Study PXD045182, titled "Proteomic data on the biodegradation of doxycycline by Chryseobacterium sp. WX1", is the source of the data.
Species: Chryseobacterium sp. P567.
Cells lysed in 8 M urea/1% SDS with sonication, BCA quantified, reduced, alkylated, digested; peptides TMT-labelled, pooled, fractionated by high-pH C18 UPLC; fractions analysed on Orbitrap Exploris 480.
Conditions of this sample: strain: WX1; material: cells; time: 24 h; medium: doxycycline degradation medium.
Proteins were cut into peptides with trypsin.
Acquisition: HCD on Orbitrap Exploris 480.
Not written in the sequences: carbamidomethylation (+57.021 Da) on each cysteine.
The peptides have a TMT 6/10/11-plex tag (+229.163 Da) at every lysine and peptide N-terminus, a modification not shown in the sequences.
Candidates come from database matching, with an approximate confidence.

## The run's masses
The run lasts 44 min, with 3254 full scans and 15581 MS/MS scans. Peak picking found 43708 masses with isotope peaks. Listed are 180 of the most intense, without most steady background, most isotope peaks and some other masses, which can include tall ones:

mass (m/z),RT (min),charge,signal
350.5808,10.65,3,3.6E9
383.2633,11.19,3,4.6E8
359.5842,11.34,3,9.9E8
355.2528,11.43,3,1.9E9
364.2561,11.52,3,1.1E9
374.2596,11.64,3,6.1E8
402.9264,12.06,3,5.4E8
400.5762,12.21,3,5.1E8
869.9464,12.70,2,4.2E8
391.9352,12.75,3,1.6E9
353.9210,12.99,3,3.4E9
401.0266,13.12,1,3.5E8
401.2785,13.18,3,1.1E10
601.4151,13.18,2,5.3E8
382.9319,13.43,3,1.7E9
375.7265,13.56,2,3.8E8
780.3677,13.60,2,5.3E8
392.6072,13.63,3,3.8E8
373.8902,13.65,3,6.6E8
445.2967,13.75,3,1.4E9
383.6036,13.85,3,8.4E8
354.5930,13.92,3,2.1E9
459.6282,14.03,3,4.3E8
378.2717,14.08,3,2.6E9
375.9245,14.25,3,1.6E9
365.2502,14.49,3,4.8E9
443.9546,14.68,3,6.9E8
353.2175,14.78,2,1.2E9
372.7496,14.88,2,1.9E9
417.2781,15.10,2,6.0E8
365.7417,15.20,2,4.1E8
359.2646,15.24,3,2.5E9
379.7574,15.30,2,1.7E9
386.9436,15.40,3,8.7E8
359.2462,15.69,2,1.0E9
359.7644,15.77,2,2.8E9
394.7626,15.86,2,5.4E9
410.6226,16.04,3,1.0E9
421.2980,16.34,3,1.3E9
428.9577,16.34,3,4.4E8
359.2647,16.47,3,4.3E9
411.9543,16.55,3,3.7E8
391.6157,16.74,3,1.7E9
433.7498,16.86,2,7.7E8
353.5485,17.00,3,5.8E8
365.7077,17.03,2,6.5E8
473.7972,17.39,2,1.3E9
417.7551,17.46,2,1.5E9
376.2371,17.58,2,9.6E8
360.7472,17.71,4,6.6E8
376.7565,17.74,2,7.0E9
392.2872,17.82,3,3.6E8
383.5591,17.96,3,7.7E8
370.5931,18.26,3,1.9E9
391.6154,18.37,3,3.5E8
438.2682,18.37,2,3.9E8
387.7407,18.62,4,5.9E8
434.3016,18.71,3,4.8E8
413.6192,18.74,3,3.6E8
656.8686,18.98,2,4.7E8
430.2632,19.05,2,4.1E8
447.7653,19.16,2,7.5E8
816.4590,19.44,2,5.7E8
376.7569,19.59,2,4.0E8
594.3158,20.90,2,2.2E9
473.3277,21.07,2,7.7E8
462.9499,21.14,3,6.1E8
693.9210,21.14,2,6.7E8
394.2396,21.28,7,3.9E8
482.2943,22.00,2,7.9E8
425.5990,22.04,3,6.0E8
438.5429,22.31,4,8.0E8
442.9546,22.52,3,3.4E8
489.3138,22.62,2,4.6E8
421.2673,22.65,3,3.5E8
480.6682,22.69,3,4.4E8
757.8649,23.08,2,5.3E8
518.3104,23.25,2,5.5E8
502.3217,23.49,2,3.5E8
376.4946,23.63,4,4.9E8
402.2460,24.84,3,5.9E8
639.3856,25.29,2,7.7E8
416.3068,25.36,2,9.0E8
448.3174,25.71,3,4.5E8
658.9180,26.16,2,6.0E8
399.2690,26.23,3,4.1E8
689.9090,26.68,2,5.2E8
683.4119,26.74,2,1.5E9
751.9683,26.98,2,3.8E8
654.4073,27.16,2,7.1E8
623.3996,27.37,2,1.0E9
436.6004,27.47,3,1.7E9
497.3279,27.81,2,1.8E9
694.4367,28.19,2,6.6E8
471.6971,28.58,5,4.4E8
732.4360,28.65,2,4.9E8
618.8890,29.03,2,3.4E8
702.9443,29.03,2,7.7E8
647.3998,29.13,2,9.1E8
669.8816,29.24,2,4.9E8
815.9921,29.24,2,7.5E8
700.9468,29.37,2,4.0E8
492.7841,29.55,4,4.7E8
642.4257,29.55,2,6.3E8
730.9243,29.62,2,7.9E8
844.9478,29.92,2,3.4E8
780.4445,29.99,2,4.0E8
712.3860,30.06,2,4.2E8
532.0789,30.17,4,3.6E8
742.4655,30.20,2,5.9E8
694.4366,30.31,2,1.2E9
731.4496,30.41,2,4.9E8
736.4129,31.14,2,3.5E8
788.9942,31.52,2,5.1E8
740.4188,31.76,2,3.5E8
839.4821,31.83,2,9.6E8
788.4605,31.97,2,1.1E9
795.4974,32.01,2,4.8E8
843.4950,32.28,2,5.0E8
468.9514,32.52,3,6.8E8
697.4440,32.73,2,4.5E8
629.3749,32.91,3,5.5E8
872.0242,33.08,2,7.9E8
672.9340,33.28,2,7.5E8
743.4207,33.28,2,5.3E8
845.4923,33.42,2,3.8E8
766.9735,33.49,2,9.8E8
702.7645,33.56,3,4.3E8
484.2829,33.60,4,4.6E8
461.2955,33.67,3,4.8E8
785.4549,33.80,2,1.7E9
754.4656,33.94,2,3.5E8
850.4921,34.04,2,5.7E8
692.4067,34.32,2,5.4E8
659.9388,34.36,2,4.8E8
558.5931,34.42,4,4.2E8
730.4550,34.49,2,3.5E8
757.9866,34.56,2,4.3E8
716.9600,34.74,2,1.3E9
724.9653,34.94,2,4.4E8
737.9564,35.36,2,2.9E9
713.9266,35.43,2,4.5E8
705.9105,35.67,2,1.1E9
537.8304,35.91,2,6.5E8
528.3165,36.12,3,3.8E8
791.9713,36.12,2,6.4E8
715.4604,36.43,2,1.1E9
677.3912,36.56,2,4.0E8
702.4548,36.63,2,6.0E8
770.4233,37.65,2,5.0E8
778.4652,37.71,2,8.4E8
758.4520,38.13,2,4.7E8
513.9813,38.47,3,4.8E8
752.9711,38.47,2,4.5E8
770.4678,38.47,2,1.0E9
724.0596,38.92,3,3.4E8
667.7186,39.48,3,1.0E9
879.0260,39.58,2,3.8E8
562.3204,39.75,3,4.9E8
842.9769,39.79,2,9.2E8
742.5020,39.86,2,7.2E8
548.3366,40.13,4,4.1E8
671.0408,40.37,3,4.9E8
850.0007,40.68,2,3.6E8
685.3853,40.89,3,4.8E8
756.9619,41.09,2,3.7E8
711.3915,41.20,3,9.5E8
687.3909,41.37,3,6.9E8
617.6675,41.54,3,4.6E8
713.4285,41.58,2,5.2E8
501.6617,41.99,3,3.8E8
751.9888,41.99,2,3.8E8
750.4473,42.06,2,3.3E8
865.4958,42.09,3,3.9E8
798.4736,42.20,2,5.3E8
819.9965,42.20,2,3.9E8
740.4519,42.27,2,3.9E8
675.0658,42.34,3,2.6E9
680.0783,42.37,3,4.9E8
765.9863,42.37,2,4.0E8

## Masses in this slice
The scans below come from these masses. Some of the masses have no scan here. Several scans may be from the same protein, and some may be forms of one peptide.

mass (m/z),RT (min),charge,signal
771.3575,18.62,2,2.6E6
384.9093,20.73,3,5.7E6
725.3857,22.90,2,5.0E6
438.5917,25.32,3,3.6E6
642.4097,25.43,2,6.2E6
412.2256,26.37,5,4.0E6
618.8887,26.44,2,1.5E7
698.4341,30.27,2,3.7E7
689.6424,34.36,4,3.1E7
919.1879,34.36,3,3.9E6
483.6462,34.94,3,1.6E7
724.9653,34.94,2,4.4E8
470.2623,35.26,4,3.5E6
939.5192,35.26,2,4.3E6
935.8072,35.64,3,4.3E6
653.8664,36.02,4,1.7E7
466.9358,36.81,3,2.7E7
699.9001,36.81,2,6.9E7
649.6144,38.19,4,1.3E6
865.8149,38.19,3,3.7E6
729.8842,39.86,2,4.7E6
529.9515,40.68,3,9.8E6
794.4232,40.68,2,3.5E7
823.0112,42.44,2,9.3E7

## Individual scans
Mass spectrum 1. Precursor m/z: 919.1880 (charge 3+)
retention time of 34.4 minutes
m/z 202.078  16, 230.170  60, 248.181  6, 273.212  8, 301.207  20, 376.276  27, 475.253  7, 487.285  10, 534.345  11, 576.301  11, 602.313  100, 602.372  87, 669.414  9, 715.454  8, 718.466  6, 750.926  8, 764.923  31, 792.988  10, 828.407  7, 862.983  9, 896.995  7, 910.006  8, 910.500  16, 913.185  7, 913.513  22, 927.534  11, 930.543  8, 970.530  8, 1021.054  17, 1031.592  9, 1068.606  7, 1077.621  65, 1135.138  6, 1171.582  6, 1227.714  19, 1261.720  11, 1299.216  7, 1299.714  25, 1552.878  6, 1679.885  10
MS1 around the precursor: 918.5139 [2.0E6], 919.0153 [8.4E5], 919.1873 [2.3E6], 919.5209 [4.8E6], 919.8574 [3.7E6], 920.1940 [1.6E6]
Fragment ions:
376.28	y1
602.37	y3
715.45	y4
930.54	y6
1031.59	y7
1227.71	y9
792.99	y10++
1077.62	y15++
1135.14	y16++
301.21	b1
487.29	b2
602.31	b3
828.41	b5
1171.58	b8
764.92	b9++
862.98	b11++
913.51	b12++
970.53	b13++
1021.05	b14++
273.21	a1
913.19	precursor-H2O+++
927.53	int PELTEK
230.17	tag ion
Plausible peptides:
  AWDPELTEKPVTNTIPEK (confidence 0.99)
From: ATP-dependent zinc metalloprotease FtsH (hflB, A0A411DRB5, Chryseobacterium indologenes)

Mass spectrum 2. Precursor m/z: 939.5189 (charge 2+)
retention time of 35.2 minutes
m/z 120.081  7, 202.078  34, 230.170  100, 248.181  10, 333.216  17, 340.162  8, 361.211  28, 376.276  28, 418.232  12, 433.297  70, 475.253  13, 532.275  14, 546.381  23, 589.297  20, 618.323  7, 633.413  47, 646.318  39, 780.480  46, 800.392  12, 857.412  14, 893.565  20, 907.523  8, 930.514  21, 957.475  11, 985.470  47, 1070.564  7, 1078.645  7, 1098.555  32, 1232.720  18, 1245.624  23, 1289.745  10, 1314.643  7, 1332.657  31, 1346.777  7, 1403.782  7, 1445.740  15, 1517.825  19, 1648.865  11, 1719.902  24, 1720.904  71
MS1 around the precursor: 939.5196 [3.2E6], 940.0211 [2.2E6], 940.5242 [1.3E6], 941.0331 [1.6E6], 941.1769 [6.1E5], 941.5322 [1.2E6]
Fragment ions:
376.28	y1
433.30	y2
546.38	y3
633.41	y4
780.48	y5
893.57	y6
1078.65	y8
1232.72	y10
1289.75	y11
1403.78	y13
1517.83	y15
361.21	b1
418.23	b2
475.25	b3
532.28	b4
589.30	b5
646.32	b6
800.39	b8
857.41	b9
985.47	b10
1098.56	b11
1245.62	b12
1332.66	b13
1445.74	b14
1314.64	b13-H2O
333.22	a1
618.32	a6
957.48	a10
1070.56	a11
930.51	precursor-H2O++
340.16	int PGGQ
120.08	imm(F)
230.17	tag ion
Plausible peptides:
  MGGGGGPGGQIFSIGK (confidence 0.99)
From: ATP-dependent zinc metalloprotease FtsH (hflB, A0A411DRB5, Chryseobacterium indologenes)

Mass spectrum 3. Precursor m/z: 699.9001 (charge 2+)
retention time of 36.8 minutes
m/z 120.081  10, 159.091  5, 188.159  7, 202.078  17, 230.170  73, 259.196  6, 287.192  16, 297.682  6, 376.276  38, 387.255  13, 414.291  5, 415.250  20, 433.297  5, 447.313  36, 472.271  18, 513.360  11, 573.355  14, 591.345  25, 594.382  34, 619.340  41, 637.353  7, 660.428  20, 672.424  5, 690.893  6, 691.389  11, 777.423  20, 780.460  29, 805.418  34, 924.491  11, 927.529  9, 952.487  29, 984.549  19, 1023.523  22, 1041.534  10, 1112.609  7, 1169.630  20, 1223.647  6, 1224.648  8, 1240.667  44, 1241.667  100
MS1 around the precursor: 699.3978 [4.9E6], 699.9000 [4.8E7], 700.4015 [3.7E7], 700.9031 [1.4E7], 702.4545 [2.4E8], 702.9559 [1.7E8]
Fragment ions:
376.28	y1
447.31	y2
594.38	y3
780.46	y4
927.53	y5
984.55	y6
1112.61	y7
287.19	b1
415.25	b2
472.27	b3
619.34	b4
805.42	b5
952.49	b6
1023.52	b7
259.20	a1
387.26	a2
591.35	a4
777.42	a5
924.49	a6
690.89	precursor-H2O++
691.39	precursor-NH3++
120.08	imm(F)
159.09	imm(W)
230.17	tag ion
Plausible peptides:
  GQGFWFAK (confidence 0.99)
From: Membrane protein insertase YidC (yidC, A0A411DKB3, Chryseobacterium indologenes)

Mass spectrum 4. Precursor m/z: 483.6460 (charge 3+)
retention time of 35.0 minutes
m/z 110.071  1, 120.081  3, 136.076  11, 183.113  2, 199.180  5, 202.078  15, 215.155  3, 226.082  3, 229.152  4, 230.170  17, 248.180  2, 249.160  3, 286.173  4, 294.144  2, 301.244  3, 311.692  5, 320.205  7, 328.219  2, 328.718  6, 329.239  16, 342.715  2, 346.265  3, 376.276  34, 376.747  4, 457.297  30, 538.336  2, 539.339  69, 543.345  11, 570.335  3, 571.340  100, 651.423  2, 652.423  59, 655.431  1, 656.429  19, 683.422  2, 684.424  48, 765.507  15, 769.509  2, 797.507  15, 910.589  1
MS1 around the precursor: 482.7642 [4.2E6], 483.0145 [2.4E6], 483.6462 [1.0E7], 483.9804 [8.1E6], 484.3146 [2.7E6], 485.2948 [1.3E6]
Fragment ions:
376.28	y1
539.34	y2
652.42	y3
765.51	y4
329.24	b1
457.30	b2
571.34	b3
684.42	b4
797.51	b5
910.59	b6
301.24	a1
543.35	a3
656.43	a4
769.51	a5
136.08	imm(Y)
230.17	tag ion
Plausible peptides:
  VQNIIIYK (confidence 0.99)
From: ATP-dependent zinc metalloprotease FtsH (hflB, A0A411DRB5, Chryseobacterium indologenes)

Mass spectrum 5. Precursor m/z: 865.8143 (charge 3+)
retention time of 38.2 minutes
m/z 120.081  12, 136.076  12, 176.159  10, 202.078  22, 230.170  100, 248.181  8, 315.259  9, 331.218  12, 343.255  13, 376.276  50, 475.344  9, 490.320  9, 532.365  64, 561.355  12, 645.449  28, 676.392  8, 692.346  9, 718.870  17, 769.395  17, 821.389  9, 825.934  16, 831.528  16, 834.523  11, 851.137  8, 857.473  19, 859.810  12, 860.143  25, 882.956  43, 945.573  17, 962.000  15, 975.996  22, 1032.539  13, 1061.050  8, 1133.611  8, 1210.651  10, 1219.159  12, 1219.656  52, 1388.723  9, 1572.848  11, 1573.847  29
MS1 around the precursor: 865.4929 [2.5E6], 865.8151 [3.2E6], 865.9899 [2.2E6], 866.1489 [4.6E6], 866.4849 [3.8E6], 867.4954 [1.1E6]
Fragment ions:
376.28	y1
475.34	y2
532.37	y3
645.45	y4
831.53	y5
945.57	y6
331.22	b1
692.35	b4
821.39	b5
718.87	b8++
769.40	b9++
825.93	b10++
882.96	b11++
976.00	b12++
1032.54	b13++
1061.05	b14++
859.81	precursor-H2O+++
860.14	precursor-NH3+++
230.17	tag ion
Plausible peptides:
  TTMEEEKETLNWIGVK (confidence 0.99)
From: Membrane protein insertase YidC (yidC, A0A411DKB3, Chryseobacterium indologenes)

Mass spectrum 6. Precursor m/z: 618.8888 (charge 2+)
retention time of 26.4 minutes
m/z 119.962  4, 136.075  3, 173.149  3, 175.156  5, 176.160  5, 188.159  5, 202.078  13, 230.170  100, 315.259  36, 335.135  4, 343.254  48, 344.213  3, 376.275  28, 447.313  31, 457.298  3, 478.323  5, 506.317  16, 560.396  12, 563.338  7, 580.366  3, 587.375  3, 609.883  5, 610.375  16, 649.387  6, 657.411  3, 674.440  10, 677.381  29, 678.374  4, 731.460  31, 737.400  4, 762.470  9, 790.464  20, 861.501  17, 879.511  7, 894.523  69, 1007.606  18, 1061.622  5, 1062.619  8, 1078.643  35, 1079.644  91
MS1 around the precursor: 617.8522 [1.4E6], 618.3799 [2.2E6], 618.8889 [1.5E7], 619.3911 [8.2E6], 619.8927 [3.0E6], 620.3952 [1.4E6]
Fragment ions:
376.28	y1
447.31	y2
560.40	y3
674.44	y4
731.46	y5
894.52	y6
343.25	b1
506.32	b2
563.34	b3
677.38	b4
790.46	b5
861.50	b6
657.41	y4-NH3
315.26	a1
478.32	a2
649.39	a4
762.47	a5
609.88	precursor-H2O++
610.38	precursor-NH3++
335.14	int YGN
136.08	imm(Y)
230.17	tag ion
Plausible peptides:
  IYGNIAK (confidence 0.95)
From: TonB-dependent receptor (EU348_21910, A0A411DTE8, Chryseobacterium indologenes)

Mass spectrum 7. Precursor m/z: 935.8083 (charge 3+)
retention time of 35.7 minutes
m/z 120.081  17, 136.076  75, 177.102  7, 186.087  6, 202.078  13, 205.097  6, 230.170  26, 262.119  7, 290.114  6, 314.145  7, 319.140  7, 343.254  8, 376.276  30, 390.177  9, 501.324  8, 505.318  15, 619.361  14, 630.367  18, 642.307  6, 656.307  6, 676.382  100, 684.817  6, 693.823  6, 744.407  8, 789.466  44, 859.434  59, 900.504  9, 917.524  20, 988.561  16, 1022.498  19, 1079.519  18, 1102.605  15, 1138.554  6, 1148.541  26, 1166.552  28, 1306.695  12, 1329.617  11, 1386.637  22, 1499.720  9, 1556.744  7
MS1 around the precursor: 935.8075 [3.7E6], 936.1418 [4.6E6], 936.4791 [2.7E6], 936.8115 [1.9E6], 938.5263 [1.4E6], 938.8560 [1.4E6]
Fragment ions:
376.28	y1
505.32	y2
619.36	y3
676.38	y4
789.47	y5
917.52	y6
988.56	y7
1102.61	y8
1306.70	y10
343.25	b1
501.32	b3
630.37	b4
744.41	b6
859.43	b7
1022.50	b8
1079.52	b9
1166.55	b10
1329.62	b11
1386.64	b12
1499.72	b13
1556.74	b14
900.50	y6-NH3
1148.54	b10-H2O
1138.55	a10
177.10	int GF-CO
186.09	int NA
205.10	int GF
262.12	int FN
314.15	int NAQ
319.14	int GFN
390.18	int GFNA
120.08	imm(F)
136.08	imm(Y)
230.17	tag ion
Plausible peptides:
  ISAEGGDYGSYGLGFNAQIGNEK (confidence 0.99)
From: TonB-dependent receptor (EU348_21910, A0A411DTE8, Chryseobacterium indologenes)

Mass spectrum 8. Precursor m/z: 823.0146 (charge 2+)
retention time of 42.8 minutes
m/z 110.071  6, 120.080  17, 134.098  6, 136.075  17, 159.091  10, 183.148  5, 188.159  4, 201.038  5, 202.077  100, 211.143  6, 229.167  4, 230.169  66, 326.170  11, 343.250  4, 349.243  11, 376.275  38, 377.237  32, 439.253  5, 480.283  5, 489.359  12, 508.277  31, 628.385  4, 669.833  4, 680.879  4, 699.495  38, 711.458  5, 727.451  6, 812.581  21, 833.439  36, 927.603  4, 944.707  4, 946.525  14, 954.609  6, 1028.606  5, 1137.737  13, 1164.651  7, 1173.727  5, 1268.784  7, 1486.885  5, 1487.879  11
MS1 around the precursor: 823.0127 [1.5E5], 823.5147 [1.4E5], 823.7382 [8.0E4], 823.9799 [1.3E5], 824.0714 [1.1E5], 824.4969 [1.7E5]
Fragment ions:
376.28	y1
489.36	y2
699.50	y4
812.58	y5
927.60	y6
1137.74	y8
1268.78	y9
377.24	b1
508.28	b2
833.44	b5
946.53	b6
349.24	a1
480.28	a2
183.15	int PL-CO
211.14	int PL
326.17	int PLD
439.25	int PLDL
120.08	imm(F)
230.17	tag ion
Plausible peptides:
  FMPLDLPLLK (confidence 0.99)
From: Membrane protein insertase YidC (yidC, A0A411DKB3, Chryseobacterium indologenes)

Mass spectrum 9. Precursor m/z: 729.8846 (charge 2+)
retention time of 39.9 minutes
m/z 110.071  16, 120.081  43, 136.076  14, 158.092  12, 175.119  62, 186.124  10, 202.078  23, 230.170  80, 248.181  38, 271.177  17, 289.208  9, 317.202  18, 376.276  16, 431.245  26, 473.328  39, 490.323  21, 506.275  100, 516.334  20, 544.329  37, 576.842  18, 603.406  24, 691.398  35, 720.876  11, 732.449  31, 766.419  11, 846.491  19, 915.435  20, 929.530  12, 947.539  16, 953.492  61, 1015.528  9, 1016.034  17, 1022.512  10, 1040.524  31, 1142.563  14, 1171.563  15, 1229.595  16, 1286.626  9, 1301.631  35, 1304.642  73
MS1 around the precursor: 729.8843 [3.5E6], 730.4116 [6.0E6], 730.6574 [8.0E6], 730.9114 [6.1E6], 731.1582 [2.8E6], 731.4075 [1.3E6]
Fragment ions:
175.12	y1
506.28	y4
915.44	y7
1142.56	y9
317.20	b1
431.25	b2
544.33	b3
691.40	b4
953.49	b6
1040.52	b7
1171.56	b8
158.09	y1-NH3
271.18	y2-NH3
1022.51	b7-H2O
289.21	a1
516.33	a3
720.88	precursor-H2O++
120.08	imm(F)
230.17	tag ion
Plausible peptides:
  SNIFFDSMLR (confidence 0.99)
From: DNA-binding response regulator (AOB46_08200, A0A0N0ZXA0, Chryseobacterium indologenes)

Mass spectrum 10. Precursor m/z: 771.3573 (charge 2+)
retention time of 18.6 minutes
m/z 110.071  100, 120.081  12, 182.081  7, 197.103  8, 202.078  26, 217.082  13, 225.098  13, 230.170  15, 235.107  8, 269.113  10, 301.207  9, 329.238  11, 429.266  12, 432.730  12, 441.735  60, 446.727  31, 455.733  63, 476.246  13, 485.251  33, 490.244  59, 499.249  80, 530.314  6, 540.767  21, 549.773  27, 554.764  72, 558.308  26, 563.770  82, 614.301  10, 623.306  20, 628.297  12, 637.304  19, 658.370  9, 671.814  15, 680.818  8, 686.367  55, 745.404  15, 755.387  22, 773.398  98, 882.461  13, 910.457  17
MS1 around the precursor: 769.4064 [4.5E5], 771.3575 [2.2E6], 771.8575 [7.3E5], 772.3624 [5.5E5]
Fragment ions:
182.08	y1
269.11	y2
301.21	b1
429.27	b2
558.31	b3
686.37	b4
773.40	b5
910.46	b6
455.73	b6++
499.25	b7++
563.77	b8++
637.30	b9++
680.82	b10++
755.39	b5-H2O
446.73	b6-H2O++
490.24	b7-H2O++
554.76	b8-H2O++
628.30	b9-H2O++
671.81	b10-H2O++
530.31	a3
658.37	a4
745.40	a5
882.46	a6
197.10	int SH-CO
217.08	int SE
225.10	int SH
235.11	int FS
110.07	imm(H)
120.08	imm(F)
230.17	tag ion
Plausible peptides:
  AQEQSHSEFSY (confidence 0.99)
From: Membrane protein insertase YidC (yidC, A0A411DKB3, Chryseobacterium indologenes)

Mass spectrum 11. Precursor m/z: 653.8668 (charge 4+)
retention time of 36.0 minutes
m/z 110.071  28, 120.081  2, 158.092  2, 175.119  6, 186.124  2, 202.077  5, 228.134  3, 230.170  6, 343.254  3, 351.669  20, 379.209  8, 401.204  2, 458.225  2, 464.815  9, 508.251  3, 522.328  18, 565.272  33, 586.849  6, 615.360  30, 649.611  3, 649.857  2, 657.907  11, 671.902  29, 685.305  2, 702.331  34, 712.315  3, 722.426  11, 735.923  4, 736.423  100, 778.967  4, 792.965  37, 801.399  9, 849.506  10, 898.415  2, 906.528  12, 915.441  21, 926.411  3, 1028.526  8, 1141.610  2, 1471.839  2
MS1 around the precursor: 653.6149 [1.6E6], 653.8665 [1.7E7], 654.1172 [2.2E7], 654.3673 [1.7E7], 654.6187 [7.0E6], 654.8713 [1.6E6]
Fragment ions:
175.12	y1
379.21	y3
508.25	y4
565.27	y5
702.33	y6
351.67	y6++
801.40	y7
401.20	y7++
915.44	y8
458.23	y8++
1028.53	y9
1141.61	y10
343.25	b1
464.82	b4++
522.33	b5++
586.85	b6++
615.36	b7++
671.90	b8++
1471.84	b9
736.42	b9++
792.97	b10++
849.51	b11++
906.53	b12++
158.09	y1-NH3
685.31	y6-NH3
898.42	y8-NH3
649.61	precursor-NH3++++
228.13	int IN
110.07	imm(H)
120.08	imm(F)
230.17	tag ion
649.86	precursor-NH3++++ iso1
Plausible peptides:
  LLKDDEGLEIINVHGEGFR (confidence 0.99)
From: DNA-binding response regulator (AOB46_08200, A0A0N0ZXA0, Chryseobacterium indologenes)

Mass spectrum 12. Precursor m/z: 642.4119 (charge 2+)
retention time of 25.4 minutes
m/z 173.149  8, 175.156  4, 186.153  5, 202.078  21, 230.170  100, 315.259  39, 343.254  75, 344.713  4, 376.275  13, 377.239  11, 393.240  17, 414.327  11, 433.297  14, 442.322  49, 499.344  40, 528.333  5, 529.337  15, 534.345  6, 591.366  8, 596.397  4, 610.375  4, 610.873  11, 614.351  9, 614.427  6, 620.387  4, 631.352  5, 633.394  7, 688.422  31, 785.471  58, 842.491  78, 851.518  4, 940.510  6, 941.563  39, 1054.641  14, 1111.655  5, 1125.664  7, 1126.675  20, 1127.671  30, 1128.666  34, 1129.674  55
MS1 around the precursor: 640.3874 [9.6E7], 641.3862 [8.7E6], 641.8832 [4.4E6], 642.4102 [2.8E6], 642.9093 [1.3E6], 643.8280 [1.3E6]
Fragment ions:
376.28	y1
433.30	y2
534.35	y3
591.37	y4
688.42	y5
344.71	y5++
785.47	y6
393.24	y6++
842.49	y7
941.56	y8
343.25	b1
442.32	b2
499.34	b3
596.40	b4
851.52	b7
315.26	a1
414.33	a2
230.17	tag ion
Plausible peptides:
  LVGPPGTGK (confidence 0.90)
From: ATP-dependent zinc metalloprotease FtsH (hflB, A0A411DRB5, Chryseobacterium indologenes)

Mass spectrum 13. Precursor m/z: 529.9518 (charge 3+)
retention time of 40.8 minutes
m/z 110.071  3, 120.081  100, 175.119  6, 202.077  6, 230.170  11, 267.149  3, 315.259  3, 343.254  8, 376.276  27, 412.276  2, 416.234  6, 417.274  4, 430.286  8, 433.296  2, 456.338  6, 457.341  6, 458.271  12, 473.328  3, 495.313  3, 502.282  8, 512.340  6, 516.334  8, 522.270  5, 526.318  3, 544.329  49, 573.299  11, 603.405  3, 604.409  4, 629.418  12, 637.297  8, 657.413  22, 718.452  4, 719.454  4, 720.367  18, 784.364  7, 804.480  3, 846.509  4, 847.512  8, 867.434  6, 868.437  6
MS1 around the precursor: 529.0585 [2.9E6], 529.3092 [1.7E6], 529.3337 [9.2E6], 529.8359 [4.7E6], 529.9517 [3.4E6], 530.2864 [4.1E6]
Fragment ions:
175.12	y1
522.27	y4
637.30	y5
784.36	y6
343.25	b1
430.29	b2
544.33	b3
657.41	b4
804.48	b5
458.27	y4-CH4SO
573.30	y5-CH4SO
720.37	y6-CH4SO
867.43	y7-CH4SO
412.28	b2-H2O
526.32	b3-H2O
315.26	a1
516.33	a3
629.42	a4
120.08	imm(F)
230.17	tag ion
868.44	y7-CH4SO iso1
Plausible peptides:
  ISNIFFDSM(ox)LR (confidence 0.99)
From: DNA-binding response regulator (AOB46_08200, A0A0N0ZXA0, Chryseobacterium indologenes)

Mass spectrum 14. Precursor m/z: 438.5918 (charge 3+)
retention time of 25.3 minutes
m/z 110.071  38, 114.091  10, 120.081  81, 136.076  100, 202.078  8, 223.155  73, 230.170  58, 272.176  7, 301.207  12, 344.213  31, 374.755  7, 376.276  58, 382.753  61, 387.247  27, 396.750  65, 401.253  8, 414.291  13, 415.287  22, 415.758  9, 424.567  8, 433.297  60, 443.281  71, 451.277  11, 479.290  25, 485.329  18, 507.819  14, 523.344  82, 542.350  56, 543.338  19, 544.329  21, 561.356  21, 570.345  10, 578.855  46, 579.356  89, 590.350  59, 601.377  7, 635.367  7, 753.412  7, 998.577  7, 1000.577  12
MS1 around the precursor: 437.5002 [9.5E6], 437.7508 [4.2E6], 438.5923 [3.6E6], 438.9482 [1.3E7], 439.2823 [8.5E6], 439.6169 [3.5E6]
Fragment ions:
376.28	y1
433.30	y2
561.36	y3
344.21	b1
443.28	b2
590.35	b3
753.41	b4
544.33	y3-NH3
415.29	a2
120.08	imm(F)
136.08	imm(Y)
230.17	tag ion
Plausible peptides:
  NVFYQGK (confidence 0.95)
From: TonB-dependent receptor (EU348_21910, A0A411DTE8, Chryseobacterium indologenes)

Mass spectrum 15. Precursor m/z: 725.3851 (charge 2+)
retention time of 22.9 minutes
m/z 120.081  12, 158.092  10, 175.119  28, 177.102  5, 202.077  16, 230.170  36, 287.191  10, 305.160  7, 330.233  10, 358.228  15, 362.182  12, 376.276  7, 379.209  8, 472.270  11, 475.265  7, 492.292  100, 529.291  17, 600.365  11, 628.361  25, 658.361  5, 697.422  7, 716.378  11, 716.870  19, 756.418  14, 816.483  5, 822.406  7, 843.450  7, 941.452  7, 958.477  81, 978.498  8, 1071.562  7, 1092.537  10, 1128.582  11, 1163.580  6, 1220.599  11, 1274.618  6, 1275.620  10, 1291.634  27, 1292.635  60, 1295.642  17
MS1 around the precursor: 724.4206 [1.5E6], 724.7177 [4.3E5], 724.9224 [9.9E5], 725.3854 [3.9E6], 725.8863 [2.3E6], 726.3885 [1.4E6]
Fragment ions:
175.12	y1
379.21	y3
492.29	y4
822.41	y7
978.50	y9
1092.54	y10
1163.58	y11
287.19	b1
358.23	b2
472.27	b3
529.29	b4
628.36	b5
756.42	b6
843.45	b7
958.48	b8
1071.56	b9
1128.58	b10
158.09	y1-NH3
305.16	y2-NH3
362.18	y3-NH3
475.27	y4-NH3
941.45	b8-NH3
330.23	a2
600.37	a5
716.38	precursor-H2O++
716.87	precursor-NH3++
120.08	imm(F)
230.17	tag ion
Plausible peptides:
  GANGVQSDIGFR (confidence 0.99)
From: TonB-dependent receptor (EU348_21910, A0A411DTE8, Chryseobacterium indologenes)

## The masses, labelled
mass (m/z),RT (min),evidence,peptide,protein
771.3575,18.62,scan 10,AQEQSHSEFSY,yidC
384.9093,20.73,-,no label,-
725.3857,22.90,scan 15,GANGVQSDIGFR,TonB-dependent receptor (A0A411DTE8)
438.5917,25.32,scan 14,NVFYQGK,TonB-dependent receptor (A0A411DTE8)
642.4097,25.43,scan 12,LVGPPGTGK,hflB
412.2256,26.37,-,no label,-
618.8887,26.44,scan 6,IYGNIAK,TonB-dependent receptor (A0A411DTE8)
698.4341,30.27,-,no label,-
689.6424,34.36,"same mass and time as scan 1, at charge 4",AWDPELTEKPVTNTIPEK,hflB
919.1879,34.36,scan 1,AWDPELTEKPVTNTIPEK,hflB
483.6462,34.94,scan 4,VQNIIIYK,hflB
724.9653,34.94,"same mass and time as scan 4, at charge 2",VQNIIIYK,hflB
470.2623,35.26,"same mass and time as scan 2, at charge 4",MGGGGGPGGQIFSIGK,hflB
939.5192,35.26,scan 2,MGGGGGPGGQIFSIGK,hflB
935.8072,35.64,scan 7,ISAEGGDYGSYGLGFNAQIGNEK,TonB-dependent receptor (A0A411DTE8)
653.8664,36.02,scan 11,LLKDDEGLEIINVHGEGFR,DNA-binding response regulator (A0A0N0ZXA0)
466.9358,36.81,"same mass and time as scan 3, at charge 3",GQGFWFAK,yidC
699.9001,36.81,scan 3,GQGFWFAK,yidC
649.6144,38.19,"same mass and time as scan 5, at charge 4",TTMEEEKETLNWIGVK,yidC
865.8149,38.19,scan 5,TTMEEEKETLNWIGVK,yidC
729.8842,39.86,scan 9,SNIFFDSMLR,DNA-binding response regulator (A0A0N0ZXA0)
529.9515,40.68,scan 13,ISNIFFDSM(ox)LR,DNA-binding response regulator (A0A0N0ZXA0)
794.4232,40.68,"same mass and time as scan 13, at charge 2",ISNIFFDSM(ox)LR,DNA-binding response regulator (A0A0N0ZXA0)
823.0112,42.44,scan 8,FMPLDLPLLK,yidC

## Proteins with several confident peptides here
- Scans 1, 2, 4 and 12: 4 peptides of ATP-dependent zinc metalloprotease FtsH (hflB, A0A411DRB5, Chryseobacterium indologenes). These scans cover residues 48-55, 156-171, 226-234 and 627-644 of its 673 residues.
- Scans 3, 5, 8 and 10: 4 peptides of Membrane protein insertase YidC (yidC, A0A411DKB3, Chryseobacterium indologenes). These scans cover residues 208-218, 232-247, 301-310 and 444-451 of its 599 residues.
- Scans 6, 7, 14 and 15: 4 peptides of TonB-dependent receptor (EU348_21910, A0A411DTE8, Chryseobacterium indologenes). These scans cover residues 79-90, 162-184, 209-215 and 390-396 of its 603 residues.
- Scans 9, 11 and 13: 3 peptides of DNA-binding response regulator (AOB46_08200, A0A0N0ZXA0, Chryseobacterium indologenes). These scans cover residues 134-144 and 205-223 of its 228 residues.